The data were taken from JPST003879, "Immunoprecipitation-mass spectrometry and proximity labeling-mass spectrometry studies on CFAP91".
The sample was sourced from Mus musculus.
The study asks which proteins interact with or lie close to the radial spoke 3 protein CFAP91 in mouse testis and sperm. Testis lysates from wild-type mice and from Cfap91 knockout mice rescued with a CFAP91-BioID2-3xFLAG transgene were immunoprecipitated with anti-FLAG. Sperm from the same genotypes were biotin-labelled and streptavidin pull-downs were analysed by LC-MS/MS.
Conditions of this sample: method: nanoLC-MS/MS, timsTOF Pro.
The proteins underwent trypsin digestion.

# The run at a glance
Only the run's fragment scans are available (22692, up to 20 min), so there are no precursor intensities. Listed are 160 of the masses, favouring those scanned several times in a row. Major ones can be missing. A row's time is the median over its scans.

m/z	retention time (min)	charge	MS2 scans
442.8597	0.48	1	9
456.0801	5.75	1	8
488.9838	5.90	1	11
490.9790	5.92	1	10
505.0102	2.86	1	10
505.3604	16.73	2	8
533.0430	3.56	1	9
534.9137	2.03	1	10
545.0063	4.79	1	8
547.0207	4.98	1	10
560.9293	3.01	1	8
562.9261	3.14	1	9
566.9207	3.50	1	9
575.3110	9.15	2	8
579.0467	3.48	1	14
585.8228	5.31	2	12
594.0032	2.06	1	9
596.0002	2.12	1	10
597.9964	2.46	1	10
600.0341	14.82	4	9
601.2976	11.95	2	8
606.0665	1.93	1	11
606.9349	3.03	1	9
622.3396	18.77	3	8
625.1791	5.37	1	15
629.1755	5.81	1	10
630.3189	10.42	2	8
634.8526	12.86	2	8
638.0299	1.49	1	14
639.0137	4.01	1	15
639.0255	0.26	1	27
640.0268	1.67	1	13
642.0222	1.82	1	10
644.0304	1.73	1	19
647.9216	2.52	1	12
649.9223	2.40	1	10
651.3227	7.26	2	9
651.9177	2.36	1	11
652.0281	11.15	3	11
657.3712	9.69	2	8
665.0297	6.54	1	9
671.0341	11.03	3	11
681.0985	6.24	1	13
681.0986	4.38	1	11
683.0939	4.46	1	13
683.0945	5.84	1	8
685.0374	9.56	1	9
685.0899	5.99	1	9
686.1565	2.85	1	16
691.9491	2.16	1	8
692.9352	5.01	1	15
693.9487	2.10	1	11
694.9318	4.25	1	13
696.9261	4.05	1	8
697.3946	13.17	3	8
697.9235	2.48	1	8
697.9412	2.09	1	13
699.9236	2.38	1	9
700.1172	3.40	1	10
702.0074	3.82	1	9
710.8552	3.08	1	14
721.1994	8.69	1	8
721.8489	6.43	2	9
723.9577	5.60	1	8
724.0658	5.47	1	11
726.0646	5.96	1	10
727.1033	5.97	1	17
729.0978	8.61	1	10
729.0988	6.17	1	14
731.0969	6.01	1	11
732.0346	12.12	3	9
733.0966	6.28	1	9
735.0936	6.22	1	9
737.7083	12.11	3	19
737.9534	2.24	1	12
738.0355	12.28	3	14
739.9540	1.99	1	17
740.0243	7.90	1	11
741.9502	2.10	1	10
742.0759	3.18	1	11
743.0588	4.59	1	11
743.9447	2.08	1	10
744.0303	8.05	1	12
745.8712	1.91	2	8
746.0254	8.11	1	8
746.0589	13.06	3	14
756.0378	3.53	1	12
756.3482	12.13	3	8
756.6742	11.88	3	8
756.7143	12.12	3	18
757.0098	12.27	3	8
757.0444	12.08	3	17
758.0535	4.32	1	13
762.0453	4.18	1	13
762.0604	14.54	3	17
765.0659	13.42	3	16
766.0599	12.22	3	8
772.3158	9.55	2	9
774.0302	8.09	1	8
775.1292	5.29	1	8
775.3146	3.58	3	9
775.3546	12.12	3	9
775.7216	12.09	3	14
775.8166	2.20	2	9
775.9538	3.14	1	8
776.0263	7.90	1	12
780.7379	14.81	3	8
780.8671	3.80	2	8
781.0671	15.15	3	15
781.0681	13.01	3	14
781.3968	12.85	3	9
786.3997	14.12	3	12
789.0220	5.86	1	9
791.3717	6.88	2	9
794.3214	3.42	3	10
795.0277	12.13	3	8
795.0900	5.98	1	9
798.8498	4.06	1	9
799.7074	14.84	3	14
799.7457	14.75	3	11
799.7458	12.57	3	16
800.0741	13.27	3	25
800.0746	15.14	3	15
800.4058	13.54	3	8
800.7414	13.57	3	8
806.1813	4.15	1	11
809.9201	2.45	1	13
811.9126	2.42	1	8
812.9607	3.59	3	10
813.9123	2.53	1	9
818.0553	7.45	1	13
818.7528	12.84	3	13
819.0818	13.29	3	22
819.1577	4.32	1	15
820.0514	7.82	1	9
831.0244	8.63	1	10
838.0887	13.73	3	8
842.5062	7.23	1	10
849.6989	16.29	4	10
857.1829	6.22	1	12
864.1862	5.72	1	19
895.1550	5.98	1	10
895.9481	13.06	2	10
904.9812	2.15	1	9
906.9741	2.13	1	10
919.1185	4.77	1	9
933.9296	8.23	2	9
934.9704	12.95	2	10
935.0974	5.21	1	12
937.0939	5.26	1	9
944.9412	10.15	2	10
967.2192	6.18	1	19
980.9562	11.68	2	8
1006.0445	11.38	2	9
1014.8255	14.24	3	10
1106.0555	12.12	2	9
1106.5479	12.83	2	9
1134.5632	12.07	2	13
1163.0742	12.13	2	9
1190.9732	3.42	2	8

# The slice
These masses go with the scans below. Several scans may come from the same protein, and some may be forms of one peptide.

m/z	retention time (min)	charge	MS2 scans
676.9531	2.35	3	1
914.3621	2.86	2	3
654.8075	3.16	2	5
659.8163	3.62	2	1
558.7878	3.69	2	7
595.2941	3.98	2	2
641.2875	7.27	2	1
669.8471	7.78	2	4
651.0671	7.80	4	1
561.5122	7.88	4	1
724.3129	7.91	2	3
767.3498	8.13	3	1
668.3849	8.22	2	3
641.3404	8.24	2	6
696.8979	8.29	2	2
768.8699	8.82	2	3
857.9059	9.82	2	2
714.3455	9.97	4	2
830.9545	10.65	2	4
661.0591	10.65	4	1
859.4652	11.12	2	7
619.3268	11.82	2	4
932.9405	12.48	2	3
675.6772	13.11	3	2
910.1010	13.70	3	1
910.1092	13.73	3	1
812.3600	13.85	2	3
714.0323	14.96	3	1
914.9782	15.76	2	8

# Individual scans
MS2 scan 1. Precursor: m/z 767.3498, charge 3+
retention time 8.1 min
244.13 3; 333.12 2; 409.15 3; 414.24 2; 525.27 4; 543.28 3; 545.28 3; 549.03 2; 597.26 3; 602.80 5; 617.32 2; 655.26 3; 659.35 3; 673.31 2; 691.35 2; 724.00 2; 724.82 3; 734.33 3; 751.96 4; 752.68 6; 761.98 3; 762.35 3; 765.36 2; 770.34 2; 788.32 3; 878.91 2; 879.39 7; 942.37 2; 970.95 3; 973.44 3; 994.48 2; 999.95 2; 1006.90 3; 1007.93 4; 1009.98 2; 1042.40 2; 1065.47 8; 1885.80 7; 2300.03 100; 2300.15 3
Peptide matches:
1. (+57.02)-LDKEFYEDDDRAEAEEIR [0.35]
2. anything else [0.65]
Interpreted peaks: prec (2300.03), y17²⁺ (1065.47), y14²⁺ (879.39), b4-H2O (525.27), y16²⁺ (1007.93), b10-H2O²⁺ (655.26), b4 (543.28), b16²⁺ (1006.90), b5-NH3 (673.31), b3 (414.24), y5 (617.32)

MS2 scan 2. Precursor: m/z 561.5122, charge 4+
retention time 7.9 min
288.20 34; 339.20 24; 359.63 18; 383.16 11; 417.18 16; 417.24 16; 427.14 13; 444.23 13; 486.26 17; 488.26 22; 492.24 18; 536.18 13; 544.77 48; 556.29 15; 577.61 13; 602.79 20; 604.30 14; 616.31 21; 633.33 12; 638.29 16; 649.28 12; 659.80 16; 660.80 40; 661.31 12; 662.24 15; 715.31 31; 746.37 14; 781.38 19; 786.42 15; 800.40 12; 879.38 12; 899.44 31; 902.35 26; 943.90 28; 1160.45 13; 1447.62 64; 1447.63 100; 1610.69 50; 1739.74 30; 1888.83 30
Peptide matches:
1. LDKEFYEDDDRAEAEEIR [0.99]
Interpreted peaks: y12 (1447.63), y13 (1610.69), y9²⁺ (544.77), y2 (288.20), y12-H2O²⁺ (715.31), y14-H2O (1739.74), y15²⁺ (943.90), b4 (486.26), y11²⁺ (659.80), y3 (417.24), y6 (746.37), y14²⁺ (879.38), b5 (633.33)

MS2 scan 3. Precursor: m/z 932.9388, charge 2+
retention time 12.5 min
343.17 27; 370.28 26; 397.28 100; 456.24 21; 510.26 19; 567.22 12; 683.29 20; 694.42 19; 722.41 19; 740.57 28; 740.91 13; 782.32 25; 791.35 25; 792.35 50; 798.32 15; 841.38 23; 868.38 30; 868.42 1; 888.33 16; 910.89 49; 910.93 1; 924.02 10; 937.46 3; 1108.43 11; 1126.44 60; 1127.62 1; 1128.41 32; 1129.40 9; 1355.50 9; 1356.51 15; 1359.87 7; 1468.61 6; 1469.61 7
Peptide matches:
1. ALVLLDNPC(+57.02)ADETDYR [0.90]
Interpreted peaks: b4 (397.28), y9 (1126.44), y13²⁺ (791.35), y13-H2O²⁺ (782.32), y5 (683.29), b7-NH3 (722.41), y6 (798.32), y11+i (1356.51), y9-H2O (1108.43), y11 (1355.50), y12+i (1469.61), y12 (1468.61)

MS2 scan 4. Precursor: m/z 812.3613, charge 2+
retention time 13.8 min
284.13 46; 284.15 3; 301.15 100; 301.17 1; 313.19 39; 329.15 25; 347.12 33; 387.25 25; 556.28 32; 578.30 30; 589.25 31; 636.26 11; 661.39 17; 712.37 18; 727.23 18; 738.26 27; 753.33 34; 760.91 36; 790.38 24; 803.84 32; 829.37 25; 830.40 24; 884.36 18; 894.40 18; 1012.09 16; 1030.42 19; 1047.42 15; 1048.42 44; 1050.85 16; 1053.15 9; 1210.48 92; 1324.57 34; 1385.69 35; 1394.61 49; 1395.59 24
Peptide matches:
1. TQAIYYC(+57.02)WFEDK [0.90]
Interpreted peaks: b3 (301.15), y8 (1210.48), y10 (1394.61), int(QAI) (313.19), prec-NH3²⁺ (803.84), y6 (884.36), y7 (1047.42)

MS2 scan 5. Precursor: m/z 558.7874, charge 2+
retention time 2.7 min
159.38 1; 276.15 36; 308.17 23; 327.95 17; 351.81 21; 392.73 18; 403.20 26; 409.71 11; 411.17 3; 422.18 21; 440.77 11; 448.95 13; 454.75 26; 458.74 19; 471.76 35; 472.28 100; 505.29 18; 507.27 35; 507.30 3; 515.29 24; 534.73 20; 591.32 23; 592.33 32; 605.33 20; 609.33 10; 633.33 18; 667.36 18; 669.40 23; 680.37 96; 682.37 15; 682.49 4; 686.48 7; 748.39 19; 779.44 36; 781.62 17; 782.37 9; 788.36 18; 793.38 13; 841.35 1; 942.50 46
Peptide matches:
1. SSYVAHPVEK [0.99]
Interpreted peaks: y4 (472.28), y6 (680.37), y8 (942.50), y2 (276.15), y7 (779.44), y8²⁺ (471.76), y5-H2O (591.32), y5 (609.33)

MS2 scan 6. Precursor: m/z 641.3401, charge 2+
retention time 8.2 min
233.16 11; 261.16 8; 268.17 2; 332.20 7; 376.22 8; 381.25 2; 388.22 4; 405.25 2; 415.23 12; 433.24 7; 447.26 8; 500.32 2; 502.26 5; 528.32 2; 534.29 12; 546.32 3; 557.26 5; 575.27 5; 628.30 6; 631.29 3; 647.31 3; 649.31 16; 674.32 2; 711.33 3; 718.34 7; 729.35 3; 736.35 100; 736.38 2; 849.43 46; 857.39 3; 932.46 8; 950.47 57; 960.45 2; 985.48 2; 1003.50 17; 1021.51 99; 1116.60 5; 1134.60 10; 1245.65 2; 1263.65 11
Peptide matches:
1. FLATISDSATQK [0.99]
Interpreted peaks: y7 (736.35), y10 (1021.51), y9 (950.47), y8 (849.43), y10-H2O (1003.50), y6 (649.31), y5 (534.29), b4-H2O (415.23), a2 (233.16), y11 (1134.60), b2 (261.16), y4 (447.26), y3 (376.22), y7-H2O (718.34), b3 (332.20), b4 (433.24), y11-H2O (1116.60), y10-H2O²⁺ (502.26), b5 (546.32), b5-H2O (528.32), a4 (405.25)

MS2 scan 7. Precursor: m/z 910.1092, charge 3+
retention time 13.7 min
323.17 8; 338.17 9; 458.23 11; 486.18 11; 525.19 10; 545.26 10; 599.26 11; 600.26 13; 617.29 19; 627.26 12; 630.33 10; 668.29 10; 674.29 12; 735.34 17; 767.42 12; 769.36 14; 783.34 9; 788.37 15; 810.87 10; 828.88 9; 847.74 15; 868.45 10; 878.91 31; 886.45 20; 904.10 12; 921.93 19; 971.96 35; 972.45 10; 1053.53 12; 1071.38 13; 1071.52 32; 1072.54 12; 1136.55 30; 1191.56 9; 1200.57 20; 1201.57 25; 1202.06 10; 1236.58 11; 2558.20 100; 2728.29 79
Peptide matches:
1. GLSAEESLVSVSTEDTLFQKEEDSK [0.90]
Interpreted peaks: y23 (2558.20), prec (2728.29), y19²⁺ (1071.52), b9 (886.45), y21²⁺ (1200.57), y16²⁺ (921.93), y6 (735.34), b8-H2O (769.36), b11 (1072.54), prec-H2O³⁺ (904.10), b7 (674.29), b5 (458.23), b9-H2O (868.45), y14²⁺ (828.88), y21-H2O²⁺ (1191.56)

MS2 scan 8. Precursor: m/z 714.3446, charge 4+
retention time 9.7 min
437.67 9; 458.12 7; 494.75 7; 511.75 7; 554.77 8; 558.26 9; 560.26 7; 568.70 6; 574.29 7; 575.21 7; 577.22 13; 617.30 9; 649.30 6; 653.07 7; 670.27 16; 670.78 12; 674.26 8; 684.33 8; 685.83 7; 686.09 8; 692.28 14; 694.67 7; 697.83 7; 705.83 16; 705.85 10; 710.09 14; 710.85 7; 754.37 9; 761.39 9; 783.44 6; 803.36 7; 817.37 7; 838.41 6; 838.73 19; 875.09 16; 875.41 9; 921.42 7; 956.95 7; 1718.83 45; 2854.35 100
Peptide matches:
1. (+57.02)-NTQYHLQGHPNIISC(+57.02)LC(+57.02)VSEDRR [0.25]
2. NTQYH(+57.02)LQGHPNIISC(+57.02)LC(+57.02)VSEDRR [0.10]
3. NTQYHLQGH(+57.02)PNIISC(+57.02)LC(+57.02)VSEDRR [0.05]
4. anything else [0.60]
Too few site-determining ions to place the modification firmly.
Interpreted peaks for the leading candidate: prec (2854.35), y14 (1718.83), prec-NH3⁴⁺ (710.09), y6 (761.39), b10²⁺ (617.30), y12²⁺ (754.37), y4-NH3 (558.26), y11²⁺ (697.83), y7 (921.42), y16²⁺ (956.95), b9-NH3²⁺ (560.26)

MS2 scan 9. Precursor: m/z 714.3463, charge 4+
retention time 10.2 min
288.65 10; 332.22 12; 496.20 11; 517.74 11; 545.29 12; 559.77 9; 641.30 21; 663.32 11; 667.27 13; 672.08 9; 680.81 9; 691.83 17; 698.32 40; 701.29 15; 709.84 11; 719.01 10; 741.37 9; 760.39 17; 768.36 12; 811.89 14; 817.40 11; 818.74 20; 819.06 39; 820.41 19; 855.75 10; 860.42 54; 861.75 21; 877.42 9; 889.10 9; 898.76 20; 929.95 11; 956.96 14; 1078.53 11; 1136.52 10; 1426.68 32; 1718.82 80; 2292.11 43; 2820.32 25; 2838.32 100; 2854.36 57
Peptide matches:
1. (+57.02)-NTQYHLQGHPNIISC(+57.02)LC(+57.02)VSEDRR [0.25]
2. NTQYH(+57.02)LQGHPNIISC(+57.02)LC(+57.02)VSEDRR [0.10]
3. anything else [0.65]
Too few site-determining ions to place the modification firmly.
Interpreted peaks for the leading candidate: y14 (1718.82), y10²⁺ (641.30), y20³⁺ (818.74), b5 (701.29), y16²⁺ (956.96), prec-H2O⁴⁺ (709.84), b9 (1136.52), b9-H2O²⁺ (559.77)

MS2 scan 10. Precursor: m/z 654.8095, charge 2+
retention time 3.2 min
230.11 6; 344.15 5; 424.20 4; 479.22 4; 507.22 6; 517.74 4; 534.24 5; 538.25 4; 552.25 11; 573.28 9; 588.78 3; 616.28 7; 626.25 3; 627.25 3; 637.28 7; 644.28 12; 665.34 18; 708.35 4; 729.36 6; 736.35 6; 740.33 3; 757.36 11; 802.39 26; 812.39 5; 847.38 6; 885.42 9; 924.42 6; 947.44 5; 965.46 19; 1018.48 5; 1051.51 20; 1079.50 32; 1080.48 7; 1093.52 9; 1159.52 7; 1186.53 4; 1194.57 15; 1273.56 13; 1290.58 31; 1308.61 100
Peptide matches:
1. NTQYHLQGHPN [0.99]
Interpreted peaks: prec (1308.61), b9 (1079.50), y7 (802.39), a9 (1051.51), y8 (965.46), y6 (665.34), y10 (1194.57), b5 (644.28), y5 (552.25), b6 (757.36), b7 (885.42), y9 (1093.52), a5 (616.28), b10-NH3 (1159.52), b4 (507.22), y2 (230.11), b8-H2O (924.42), b3 (344.15), y4 (424.20), b6-NH3 (740.33), b5-NH3 (627.25), b10²⁺ (588.78)

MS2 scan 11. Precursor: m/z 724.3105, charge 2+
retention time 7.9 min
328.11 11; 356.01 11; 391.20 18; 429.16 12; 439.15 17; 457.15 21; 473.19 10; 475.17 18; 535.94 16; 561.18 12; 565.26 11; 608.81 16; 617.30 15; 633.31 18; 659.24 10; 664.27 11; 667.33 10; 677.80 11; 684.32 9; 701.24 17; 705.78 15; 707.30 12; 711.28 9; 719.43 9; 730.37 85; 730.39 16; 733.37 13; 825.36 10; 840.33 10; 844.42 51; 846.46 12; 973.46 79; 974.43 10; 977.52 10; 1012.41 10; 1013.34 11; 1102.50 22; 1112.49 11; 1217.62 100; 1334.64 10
Peptide matches:
1. (+42.01)-SDTEENPLEESR [0.99]
Interpreted peaks: y6 (730.37), y8 (973.46), y7 (844.42), y9 (1102.50), b4-H2O (457.15), y3 (391.20), b4 (475.17), y5 (633.31), b6-NH3 (701.24), b3-H2O (328.11)

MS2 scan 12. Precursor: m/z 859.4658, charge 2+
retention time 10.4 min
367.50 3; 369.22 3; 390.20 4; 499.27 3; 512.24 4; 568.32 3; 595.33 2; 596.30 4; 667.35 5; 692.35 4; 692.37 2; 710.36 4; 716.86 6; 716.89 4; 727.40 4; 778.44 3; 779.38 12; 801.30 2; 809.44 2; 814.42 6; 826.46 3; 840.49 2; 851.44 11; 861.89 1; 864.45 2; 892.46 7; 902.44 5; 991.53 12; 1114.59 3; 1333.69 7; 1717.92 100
Peptide matches:
1. TALVDNIVISH(+57.02)EPPR [0.30]
2. TALVDNIVISHE(+57.02)PPR [0.10]
3. anything else [0.60]
Too few site-determining ions to place the modification firmly.
Interpreted peaks for the leading candidate: prec (1717.92), y6 (779.38), y8 (991.53), y7 (892.46), y11 (1333.69), y11²⁺ (667.35), b7-NH3 (710.36), y12²⁺ (716.89), y5 (692.35), b6-H2O (596.30), b7 (727.40), b8 (826.46), b8-NH3 (809.44)

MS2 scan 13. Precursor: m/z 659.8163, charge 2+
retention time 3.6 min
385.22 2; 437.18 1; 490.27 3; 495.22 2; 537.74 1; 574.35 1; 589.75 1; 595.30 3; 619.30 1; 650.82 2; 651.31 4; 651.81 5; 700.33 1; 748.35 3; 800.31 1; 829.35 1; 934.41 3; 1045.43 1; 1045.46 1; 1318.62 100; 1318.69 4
Peptide matches:
1. EVRGEEESEVR [0.99]
Interpreted peaks: prec (1318.62), prec-NH3²⁺+i (651.81), prec-NH3²⁺ (651.31), y10²⁺ (595.30), y6 (748.35), y8 (934.41), y4 (490.27), b3 (385.22), prec-H2O²⁺ (650.82), b9 (1045.43), y5 (619.30), b6 (700.33), b7 (829.35)

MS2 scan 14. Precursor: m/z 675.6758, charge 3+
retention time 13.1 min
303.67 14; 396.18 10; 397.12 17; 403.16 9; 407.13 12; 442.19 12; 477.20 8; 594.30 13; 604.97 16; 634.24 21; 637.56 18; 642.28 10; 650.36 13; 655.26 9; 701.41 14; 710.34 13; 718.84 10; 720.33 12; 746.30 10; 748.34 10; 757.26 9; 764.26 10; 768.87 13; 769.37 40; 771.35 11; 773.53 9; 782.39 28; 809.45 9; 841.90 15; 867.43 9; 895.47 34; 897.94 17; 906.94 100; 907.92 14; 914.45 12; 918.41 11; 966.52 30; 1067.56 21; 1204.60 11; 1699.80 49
Peptide matches:
1. VILYTC(+57.02)AHTAIMYDVVR [0.99]
Interpreted peaks: y15²⁺ (906.94), y14 (1699.80), b13²⁺ (769.37), y7 (895.47), y8 (966.52), y6 (782.39), y9 (1067.56), y15-H2O²⁺ (897.94), y15³⁺ (604.97), y14-NH3²⁺ (841.90), y10-NH3²⁺ (594.30), y13²⁺ (768.87), y10 (1204.60), b15-H2O²⁺ (867.43)

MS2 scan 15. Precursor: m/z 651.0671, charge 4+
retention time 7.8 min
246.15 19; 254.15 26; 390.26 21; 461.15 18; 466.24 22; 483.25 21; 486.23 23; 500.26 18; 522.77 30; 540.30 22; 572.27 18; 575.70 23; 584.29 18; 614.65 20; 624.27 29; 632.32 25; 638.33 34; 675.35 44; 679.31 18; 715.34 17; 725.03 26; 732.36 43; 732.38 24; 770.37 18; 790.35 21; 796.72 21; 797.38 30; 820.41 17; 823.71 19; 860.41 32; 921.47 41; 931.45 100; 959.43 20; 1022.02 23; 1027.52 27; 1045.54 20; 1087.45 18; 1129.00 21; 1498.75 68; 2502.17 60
Peptide matches:
1. VDDTEEASQKPEDILAQGKDE(+57.02)AR [0.15]
2. VDDTEEASQKPEDILAQGKD(+57.02)EAR [0.15]
3. VDDTEEASQKPEDILAQGK(+57.02)DEAR [0.10]
4. anything else [0.60]
Too few site-determining ions to place the modification firmly.
Interpreted peaks for the leading candidate: y8 (931.45), y13 (1498.75), y22 (2502.17), y5 (675.35), y6 (732.36), y16²⁺ (921.47), y17³⁺ (638.33), y7 (860.41), y9²⁺ (522.77), y9-NH3 (1027.52), y8²⁺ (466.24), y16³⁺ (614.65), y13³⁺ (500.26), int(DDTE) (461.15), y6-NH3 (715.34)

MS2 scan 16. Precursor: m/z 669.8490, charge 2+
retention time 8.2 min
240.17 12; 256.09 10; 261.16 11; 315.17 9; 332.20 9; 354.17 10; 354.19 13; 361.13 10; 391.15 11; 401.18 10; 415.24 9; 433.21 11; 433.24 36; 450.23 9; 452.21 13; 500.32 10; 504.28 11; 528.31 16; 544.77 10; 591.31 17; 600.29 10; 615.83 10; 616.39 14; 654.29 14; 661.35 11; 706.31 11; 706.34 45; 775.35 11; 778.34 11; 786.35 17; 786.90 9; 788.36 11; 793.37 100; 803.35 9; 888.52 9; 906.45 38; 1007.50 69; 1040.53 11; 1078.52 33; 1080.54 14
Peptide matches: unassigned

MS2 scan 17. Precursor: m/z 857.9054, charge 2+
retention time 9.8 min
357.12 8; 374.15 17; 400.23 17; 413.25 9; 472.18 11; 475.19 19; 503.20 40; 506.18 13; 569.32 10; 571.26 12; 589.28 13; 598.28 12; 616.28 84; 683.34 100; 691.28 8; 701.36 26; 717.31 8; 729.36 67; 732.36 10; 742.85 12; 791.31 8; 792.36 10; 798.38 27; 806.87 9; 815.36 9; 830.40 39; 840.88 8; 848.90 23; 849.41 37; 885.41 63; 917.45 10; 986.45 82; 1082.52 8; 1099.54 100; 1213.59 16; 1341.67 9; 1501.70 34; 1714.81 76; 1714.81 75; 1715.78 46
Peptide matches:
1. NVC(+57.02)EILTSDPEGGPAR [0.99]
Interpreted peaks: y11 (1099.54), y7 (683.34), b5 (616.28), y10 (986.45), prec (1714.81), b6 (729.36), y9 (885.41), b4 (503.20), b7 (830.40), prec-NH3²⁺ (849.41), y14 (1501.70), y8 (798.38), prec-H2O²⁺ (848.90), b3 (374.15), y4 (400.23), y14-NH3²⁺ (742.85), b8 (917.45), y15-NH3²⁺ (792.36), y13 (1341.67), y11-NH3 (1082.52), b3-NH3 (357.12)

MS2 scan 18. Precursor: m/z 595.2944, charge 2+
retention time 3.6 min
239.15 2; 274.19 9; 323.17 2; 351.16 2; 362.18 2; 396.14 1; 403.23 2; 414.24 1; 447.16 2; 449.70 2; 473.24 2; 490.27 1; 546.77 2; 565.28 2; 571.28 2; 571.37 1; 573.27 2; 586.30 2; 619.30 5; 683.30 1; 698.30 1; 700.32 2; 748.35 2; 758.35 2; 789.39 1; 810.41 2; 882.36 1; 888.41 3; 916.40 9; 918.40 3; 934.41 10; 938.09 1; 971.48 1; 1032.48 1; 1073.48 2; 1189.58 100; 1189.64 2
Relative to scan 13, this peptide measures about 129.04 Da lighter. Shared peaks include that scan's y4, y5, y6 and y8. Shifted by that mass: scan 13's b6 to 571.28 (b5 here), b7 to 700.32 (b6 here), b9 to 916.40 (b8 here).
Peptide matches:
1. VRGEEESEVR [0.99]
Interpreted peaks: prec (1189.58), y8 (934.41), b8 (916.40), y2 (274.19), y5 (619.30), a8 (888.41), b8-H2O²⁺ (449.70), y6 (748.35), b5 (571.28), y4-NH3 (473.24), b6 (700.32), prec-H2O²⁺ (586.30), b2-NH3 (239.15), y3 (403.23), y9-NH3 (1073.48), y4 (490.27), b6-NH3 (683.30)

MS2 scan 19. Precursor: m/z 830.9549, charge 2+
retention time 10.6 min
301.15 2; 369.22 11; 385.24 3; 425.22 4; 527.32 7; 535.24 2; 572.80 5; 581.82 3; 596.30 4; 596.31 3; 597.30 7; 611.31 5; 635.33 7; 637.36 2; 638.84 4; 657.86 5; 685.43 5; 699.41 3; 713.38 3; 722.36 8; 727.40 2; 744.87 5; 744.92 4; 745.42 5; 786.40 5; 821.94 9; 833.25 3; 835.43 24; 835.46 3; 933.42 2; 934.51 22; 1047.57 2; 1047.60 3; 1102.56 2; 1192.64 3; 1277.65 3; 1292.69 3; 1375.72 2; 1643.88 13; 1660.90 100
Peptide matches:
1. TALVDNIVISHEPPR [0.99]
Interpreted peaks: prec (1660.90), y7 (835.43), y8 (934.51), y3 (369.22), prec-H2O²⁺ (821.94), y6 (722.36), y5 (635.33), b6-NH3 (597.30), y13²⁺+i (745.42), y10-NH3²⁺ (572.80), y13²⁺ (744.92), y11²⁺ (638.84), b6-H2O (596.31), b4 (385.24), a7 (699.41), b12 (1292.69), y9 (1047.60), y12 (1375.72), b7 (727.40)

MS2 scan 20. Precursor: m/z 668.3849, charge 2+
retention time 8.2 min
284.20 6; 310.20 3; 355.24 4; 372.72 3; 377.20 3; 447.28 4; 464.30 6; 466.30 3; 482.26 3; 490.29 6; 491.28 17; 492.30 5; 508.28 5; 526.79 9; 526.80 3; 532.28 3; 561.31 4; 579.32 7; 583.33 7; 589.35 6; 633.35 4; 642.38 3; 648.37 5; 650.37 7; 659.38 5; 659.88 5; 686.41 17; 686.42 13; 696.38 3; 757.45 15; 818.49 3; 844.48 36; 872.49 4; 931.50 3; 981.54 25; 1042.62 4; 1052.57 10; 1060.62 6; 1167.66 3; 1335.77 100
Peptide matches:
1. GILAHSAPVLTEK [0.99]
Interpreted peaks: prec (1335.77), y8 (844.48), y9 (981.54), y6 (686.41), y9²⁺ (491.28), y7 (757.45), y10 (1052.57), y10²⁺ (526.79), b7 (650.37), b6 (579.32), y11²⁺ (583.33), b3 (284.20), b11 (1060.62), a5 (464.30), y4 (490.29), y5 (589.35), b5 (492.30), prec-NH3²⁺ (659.88), prec-H2O²⁺ (659.38), b11-H2O (1042.62), b6-H2O (561.31), b4 (355.24), y9-H2O²⁺ (482.26), y3 (377.20)

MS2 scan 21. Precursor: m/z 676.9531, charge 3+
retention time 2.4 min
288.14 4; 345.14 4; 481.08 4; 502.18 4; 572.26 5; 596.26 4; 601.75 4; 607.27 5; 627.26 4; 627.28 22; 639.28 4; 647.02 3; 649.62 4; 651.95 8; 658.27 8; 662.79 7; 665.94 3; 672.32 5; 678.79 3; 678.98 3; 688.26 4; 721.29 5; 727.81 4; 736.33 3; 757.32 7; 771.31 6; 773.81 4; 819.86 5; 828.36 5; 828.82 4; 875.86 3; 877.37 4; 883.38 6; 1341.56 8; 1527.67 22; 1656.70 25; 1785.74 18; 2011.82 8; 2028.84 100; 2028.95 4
Peptide matches:
1. GGEEEGQEKEEAEHEGER [0.90]
Interpreted peaks: prec (2028.84), y14 (1656.70), y13 (1527.67), y5 (627.28), y15 (1785.74), y11-H2O²⁺ (662.79), y14-H2O²⁺ (819.86), y10²⁺ (607.27), b11²⁺ (601.75), b5 (502.18)

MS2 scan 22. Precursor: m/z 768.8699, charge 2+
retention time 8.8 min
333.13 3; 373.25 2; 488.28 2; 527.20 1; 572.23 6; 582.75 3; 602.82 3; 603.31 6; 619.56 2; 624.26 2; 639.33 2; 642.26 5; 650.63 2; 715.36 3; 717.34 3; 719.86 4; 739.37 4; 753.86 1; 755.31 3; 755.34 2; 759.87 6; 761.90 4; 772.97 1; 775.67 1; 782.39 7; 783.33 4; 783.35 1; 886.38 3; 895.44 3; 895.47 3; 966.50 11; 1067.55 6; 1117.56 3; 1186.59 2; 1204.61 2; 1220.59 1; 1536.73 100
Against scan 14, the neutral mass is about 488.28 Da lighter. Shared peaks include scan 14's y6, y7, y8, y9 and y10.
Peptide matches:
1. TC(+57.02)AHTAIMYDVVR [0.99]
Interpreted peaks: prec (1536.73), y8 (966.50), y6 (782.39), y9 (1067.55), prec-H2O²⁺ (759.87), b6 (642.26), y7 (895.47), b3 (333.13), y10²⁺ (602.82), b8 (886.38), b10²⁺ (582.75), y4 (488.28), b7 (755.34), y10 (1204.61), b6-H2O (624.26), y10-H2O (1186.59), y3 (373.25)

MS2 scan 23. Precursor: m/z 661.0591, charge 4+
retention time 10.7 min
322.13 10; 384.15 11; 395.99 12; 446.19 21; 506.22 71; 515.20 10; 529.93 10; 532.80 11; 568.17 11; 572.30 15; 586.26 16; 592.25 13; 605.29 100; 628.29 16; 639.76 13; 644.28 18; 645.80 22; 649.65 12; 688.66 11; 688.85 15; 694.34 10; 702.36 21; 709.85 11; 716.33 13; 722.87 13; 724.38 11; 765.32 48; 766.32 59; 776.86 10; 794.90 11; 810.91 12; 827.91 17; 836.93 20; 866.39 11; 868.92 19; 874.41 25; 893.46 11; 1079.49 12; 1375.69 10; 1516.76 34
Peptide matches:
1. NTQYHLQGHPNIISC(+57.02)LC(+57.02)VSEDR [0.90]
Interpreted peaks: y5 (605.29), y4 (506.22), y6 (765.32), b13 (1516.76), b11²⁺ (645.80), b5 (644.28), b9 (1079.49)

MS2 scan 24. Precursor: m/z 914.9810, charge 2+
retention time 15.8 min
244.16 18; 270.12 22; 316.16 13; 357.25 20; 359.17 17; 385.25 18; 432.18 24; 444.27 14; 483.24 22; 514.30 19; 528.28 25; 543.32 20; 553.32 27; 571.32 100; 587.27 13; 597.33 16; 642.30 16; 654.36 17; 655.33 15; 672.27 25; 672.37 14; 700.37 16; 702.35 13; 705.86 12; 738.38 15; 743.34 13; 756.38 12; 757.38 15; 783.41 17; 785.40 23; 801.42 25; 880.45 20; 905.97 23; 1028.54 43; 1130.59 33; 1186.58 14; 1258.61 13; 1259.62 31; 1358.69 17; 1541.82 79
Peptide matches:
1. WTLAVETPAC(+57.02)TLELPK [0.90]
Interpreted peaks: b5 (571.32), y14 (1541.82), y9 (1028.54), b5-H2O (553.32), b7 (801.42), prec-H2O²⁺ (905.97), b2-H2O (270.12), y3 (357.25), b8-H2O (880.45), b7-H2O (783.41), b6 (700.37), a6 (672.37), y13-H2O²⁺ (705.86)

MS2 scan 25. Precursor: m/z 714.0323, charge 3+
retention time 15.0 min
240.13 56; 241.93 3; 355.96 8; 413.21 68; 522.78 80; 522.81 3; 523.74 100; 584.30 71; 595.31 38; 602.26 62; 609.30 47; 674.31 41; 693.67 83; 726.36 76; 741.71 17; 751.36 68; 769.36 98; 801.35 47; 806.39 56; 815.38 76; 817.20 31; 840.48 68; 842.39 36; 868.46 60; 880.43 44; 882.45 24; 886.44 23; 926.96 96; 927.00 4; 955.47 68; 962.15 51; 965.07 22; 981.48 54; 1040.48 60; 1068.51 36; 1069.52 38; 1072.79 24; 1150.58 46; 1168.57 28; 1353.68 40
Peptide matches:
1. GLSAEESLVSVSTEDTLFQK [0.90]
Interpreted peaks: b8-H2O (769.36), y10²⁺ (584.30), b10-H2O (955.47), b3-H2O (240.13), y8 (981.48), y7 (880.43), y12 (1353.68), y9+i (1069.52), y9 (1068.51), b9 (886.44)

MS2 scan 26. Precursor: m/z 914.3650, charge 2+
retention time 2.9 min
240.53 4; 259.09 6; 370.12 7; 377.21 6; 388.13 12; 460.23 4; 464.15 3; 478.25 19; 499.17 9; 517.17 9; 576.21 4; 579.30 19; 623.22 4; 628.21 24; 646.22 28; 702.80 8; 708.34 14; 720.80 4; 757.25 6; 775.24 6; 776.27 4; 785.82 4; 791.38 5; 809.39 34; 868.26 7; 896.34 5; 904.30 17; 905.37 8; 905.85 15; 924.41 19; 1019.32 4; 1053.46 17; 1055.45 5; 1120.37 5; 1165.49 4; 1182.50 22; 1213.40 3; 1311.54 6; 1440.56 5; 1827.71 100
Peptide matches:
1. EEEEEEEDTETTETK [0.99]
Interpreted peaks: prec (1827.71), y7 (809.39), b5 (646.22), b5-H2O (628.21), y10 (1182.50), y5 (579.30), y8 (924.41), y4 (478.25), b7 (904.30), y9 (1053.46), prec-NH3²⁺ (905.85), y6 (708.34), b3 (388.13), b4-H2O (499.17), b4 (517.17), b3-H2O (370.12), b6-H2O (757.25), b2 (259.09), y3 (377.21), y11 (1311.54), y7-H2O (791.38), b9 (1120.37), b8 (1019.32), y12²⁺ (720.80)

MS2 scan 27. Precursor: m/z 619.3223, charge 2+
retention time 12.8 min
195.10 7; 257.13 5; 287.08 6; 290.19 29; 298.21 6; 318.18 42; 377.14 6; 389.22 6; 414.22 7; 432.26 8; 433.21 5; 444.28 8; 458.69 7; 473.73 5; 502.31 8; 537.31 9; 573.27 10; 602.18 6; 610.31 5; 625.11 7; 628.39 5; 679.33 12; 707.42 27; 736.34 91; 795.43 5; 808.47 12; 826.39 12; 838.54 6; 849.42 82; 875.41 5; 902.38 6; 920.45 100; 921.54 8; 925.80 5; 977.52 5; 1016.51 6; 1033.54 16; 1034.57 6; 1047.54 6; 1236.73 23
Peptide matches:
1. (+57.02)-FLALGC(+57.02)SSLGR [0.85]
2. anything else [0.15]
Interpreted peaks: y9 (920.45), y7 (736.34), y8 (849.42), b2 (318.18), a2 (290.19), y10 (1033.54), y6 (679.33), y4 (432.26), b4 (502.31), y10-NH3 (1016.51), b3 (389.22), prec-H2O²⁺ (610.31), b8-H2O (875.41)

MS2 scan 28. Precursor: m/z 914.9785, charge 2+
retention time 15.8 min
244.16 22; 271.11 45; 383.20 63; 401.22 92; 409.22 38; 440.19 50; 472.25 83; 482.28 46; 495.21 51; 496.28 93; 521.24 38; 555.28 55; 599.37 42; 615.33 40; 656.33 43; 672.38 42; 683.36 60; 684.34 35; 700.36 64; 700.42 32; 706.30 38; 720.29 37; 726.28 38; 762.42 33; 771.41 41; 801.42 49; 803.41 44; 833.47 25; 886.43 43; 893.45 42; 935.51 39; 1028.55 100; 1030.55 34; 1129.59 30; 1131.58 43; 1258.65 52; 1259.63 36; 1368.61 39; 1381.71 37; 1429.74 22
The same precursor as scan 24 and at about the same time. Recurring here: that scan's b6, b7 and y9.
Peptide matches:
1. WTLAVETPAC(+57.02)TLELPK [0.99]
Interpreted peaks: y9 (1028.55), b3 (401.22), b4 (472.25), b6 (700.36), b3-H2O (383.20), y11 (1258.65), b7 (801.42), y5 (599.37), y14²⁺ (771.41), y14-H2O²⁺ (762.42), y6 (700.42), y10 (1129.59), y2 (244.16)

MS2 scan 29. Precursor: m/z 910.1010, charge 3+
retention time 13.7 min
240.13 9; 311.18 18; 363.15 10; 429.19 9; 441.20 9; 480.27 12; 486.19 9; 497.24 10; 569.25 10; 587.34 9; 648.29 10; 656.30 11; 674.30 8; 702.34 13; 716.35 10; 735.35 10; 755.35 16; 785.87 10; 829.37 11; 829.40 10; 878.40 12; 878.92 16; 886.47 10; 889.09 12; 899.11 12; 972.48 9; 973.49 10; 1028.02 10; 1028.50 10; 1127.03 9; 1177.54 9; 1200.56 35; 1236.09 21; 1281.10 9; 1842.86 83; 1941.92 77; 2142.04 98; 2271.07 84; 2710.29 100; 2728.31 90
The same precursor as scan 7 and at about the same time. The peaks in common include that scan's b7, y6 and y21²⁺.
Peptide matches:
1. GLSAEESLVSVSTEDTLFQKEEDSK [0.90]
Interpreted peaks: y19 (2142.04), prec (2728.31), y20 (2271.07), y16 (1842.86), y17 (1941.92), y21²⁺ (1200.56), y22²⁺ (1236.09), b4-H2O (311.18), y18²⁺ (1028.02), y8-NH3²⁺ (497.24), b10 (973.49), b6-H2O (569.25), y6 (735.35), y20-H2O²⁺ (1127.03), b7 (674.30)

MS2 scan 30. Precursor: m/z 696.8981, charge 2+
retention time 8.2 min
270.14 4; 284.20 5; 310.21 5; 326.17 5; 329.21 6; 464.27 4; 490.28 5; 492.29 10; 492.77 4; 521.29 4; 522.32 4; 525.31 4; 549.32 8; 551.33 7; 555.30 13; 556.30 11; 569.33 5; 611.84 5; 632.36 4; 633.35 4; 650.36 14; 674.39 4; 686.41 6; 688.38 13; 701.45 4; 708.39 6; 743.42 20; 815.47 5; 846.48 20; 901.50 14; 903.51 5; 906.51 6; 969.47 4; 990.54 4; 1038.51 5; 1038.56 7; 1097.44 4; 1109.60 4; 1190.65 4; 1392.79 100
Relative to scan 20, the neutral mass is about 57.03 Da heavier. The peaks in common include that scan's b3, b5 and b7. Moved by the same mass, divided by the ion's charge: that scan's y6 to 743.42, y8 to 901.50, y9 to 1038.56, y10 to 1109.60, y10²⁺ to 555.30.
Peptide matches:
1. GILAHSAPVLTE(+57.02)K [0.70]
2. anything else [0.30]
Interpreted peaks: prec (1392.79), y6 (743.42), b9 (846.48), y8 (901.50), b7 (650.36), y10²⁺ (555.30), prec-NH3²⁺ (688.38), b5 (492.29), y9 (1038.56), y11²⁺ (611.84), int(PVL) (310.21), b3 (284.20), b7-H2O (632.36), y10 (1109.60)

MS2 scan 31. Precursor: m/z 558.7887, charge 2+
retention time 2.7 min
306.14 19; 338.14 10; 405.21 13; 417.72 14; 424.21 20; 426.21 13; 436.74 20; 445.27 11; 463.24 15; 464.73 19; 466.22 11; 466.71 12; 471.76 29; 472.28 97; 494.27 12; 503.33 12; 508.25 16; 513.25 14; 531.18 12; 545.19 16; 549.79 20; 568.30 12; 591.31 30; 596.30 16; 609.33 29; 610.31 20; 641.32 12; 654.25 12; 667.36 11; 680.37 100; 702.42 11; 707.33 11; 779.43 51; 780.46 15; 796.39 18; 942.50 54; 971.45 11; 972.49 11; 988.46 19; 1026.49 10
Same precursor as scan 5 and at about the same time. The peaks in common include scan 5's y4, y5, y6, y7, y8 and y8²⁺.
Peptide matches:
1. SSYVAHPVEK [0.99]
Interpreted peaks: y6 (680.37), y4 (472.28), y8 (942.50), y7 (779.43), y8²⁺ (471.76), y5 (609.33), prec-H2O²⁺ (549.79), b5 (508.25), y8-NH3²⁺ (463.24), b3 (338.14)

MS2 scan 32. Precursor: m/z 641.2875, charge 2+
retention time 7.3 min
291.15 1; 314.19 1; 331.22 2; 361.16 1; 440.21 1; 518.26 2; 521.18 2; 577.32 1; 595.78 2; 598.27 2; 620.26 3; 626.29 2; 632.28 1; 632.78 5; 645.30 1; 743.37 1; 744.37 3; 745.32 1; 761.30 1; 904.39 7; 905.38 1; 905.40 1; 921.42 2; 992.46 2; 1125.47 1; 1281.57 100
Peptide matches:
1. SC(+57.02)LC(+57.02)VSEDRR [0.85]
2. anything else [0.15]
Interpreted peaks: prec (1281.57), y7-NH3 (904.39), prec-NH3²⁺ (632.78), b5 (620.26), y6-NH3 (744.37), y2 (331.22), b4 (521.18), y7 (921.42), y5-NH3 (645.30), b3 (361.16), y6-H2O (743.37), prec-H2O²⁺ (632.28), y2-NH3 (314.19)

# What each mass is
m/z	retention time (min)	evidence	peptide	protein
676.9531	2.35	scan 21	GGEEEGQEKEEAEHEGER	Cfap251
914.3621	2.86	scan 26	EEEEEEEDTETTETK	Cfap251
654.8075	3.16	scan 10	NTQYHLQGHPN	Cfap251
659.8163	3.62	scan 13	EVRGEEESEVR	Cfap251
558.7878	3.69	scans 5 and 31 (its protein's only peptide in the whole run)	SSYVAHPVEK	Predicted gene 15229 (A0ABJ3HNY8) (rests on one peptide)
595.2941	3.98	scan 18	VRGEEESEVR	Cfap251
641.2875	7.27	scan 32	SC(+57.02)LC(+57.02)VSEDRR	Cfap251
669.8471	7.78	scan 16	not assigned	-
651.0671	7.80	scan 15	VDDTEEASQKPEDILAQGKDE(+57.02)AR (only a guess)	Cfap251, if the peptide is right
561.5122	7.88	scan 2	LDKEFYEDDDRAEAEEIR	Lrrc23
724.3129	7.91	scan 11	(+42.01)-SDTEENPLEESR	Cfap251
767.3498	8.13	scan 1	(+57.02)-LDKEFYEDDDRAEAEEIR (only a guess)	Lrrc23, if the peptide is right
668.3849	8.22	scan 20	GILAHSAPVLTEK	Cfap251
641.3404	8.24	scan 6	FLATISDSATQK	Cfap251
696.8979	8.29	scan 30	GILAHSAPVLTE(+57.02)K (uncertain)	Cfap251, if the peptide is right
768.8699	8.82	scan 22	TC(+57.02)AHTAIMYDVVR	Cfap251
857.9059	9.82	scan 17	NVC(+57.02)EILTSDPEGGPAR	Ropn1l
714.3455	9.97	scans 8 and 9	(+57.02)-NTQYHLQGHPNIISC(+57.02)LC(+57.02)VSEDRR (only a guess)	Cfap251, if the peptide is right
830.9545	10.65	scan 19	TALVDNIVISHEPPR	Cfap251
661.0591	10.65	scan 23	NTQYHLQGHPNIISC(+57.02)LC(+57.02)VSEDR	Cfap251
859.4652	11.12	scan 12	TALVDNIVISH(+57.02)EPPR (only a guess)	Cfap251, if the peptide is right
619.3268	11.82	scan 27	(+57.02)-FLALGC(+57.02)SSLGR	Ropn1l
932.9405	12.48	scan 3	ALVLLDNPC(+57.02)ADETDYR	Lrrc23
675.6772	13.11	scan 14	VILYTC(+57.02)AHTAIMYDVVR	Cfap251
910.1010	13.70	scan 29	GLSAEESLVSVSTEDTLFQKEEDSK	Cfap251
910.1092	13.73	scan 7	GLSAEESLVSVSTEDTLFQKEEDSK	Cfap251
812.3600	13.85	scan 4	TQAIYYC(+57.02)WFEDK	Cfap251
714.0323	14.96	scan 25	GLSAEESLVSVSTEDTLFQK	Cfap251
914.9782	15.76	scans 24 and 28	WTLAVETPAC(+57.02)TLELPK	Cfap251

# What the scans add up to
- Scans 2 and 3: 2 peptides of Leucine-rich repeat-containing protein 23 (Lrrc23, O35125). These scans cover residues 271-286 and 299-316 of its 340 residues. Scan 1 may belong here too.
- Scans 4, 6, 7, 10, 11, 13, 14, 18, 19, 20, 21, 22, 23, 24, 25, 26, 28, 29 and 32: 17 peptides of Cilia- and flagella-associated protein 251 (Cfap251, E9Q743). These scans cover residues 2-13, 198-208, 237-254, 270-284, 299-313, 371-395, 422-461, 509-520, 526-541 and 565-589 of its 1299 residues. Scans 8, 9, 12, 15 and 30 may belong here too.
- Scans 17 and 27: 2 peptides of Ropporin-1-like protein (Ropn1l, Q9EQ00). These scans cover residues 129-139 and 147-162 of its 218 residues.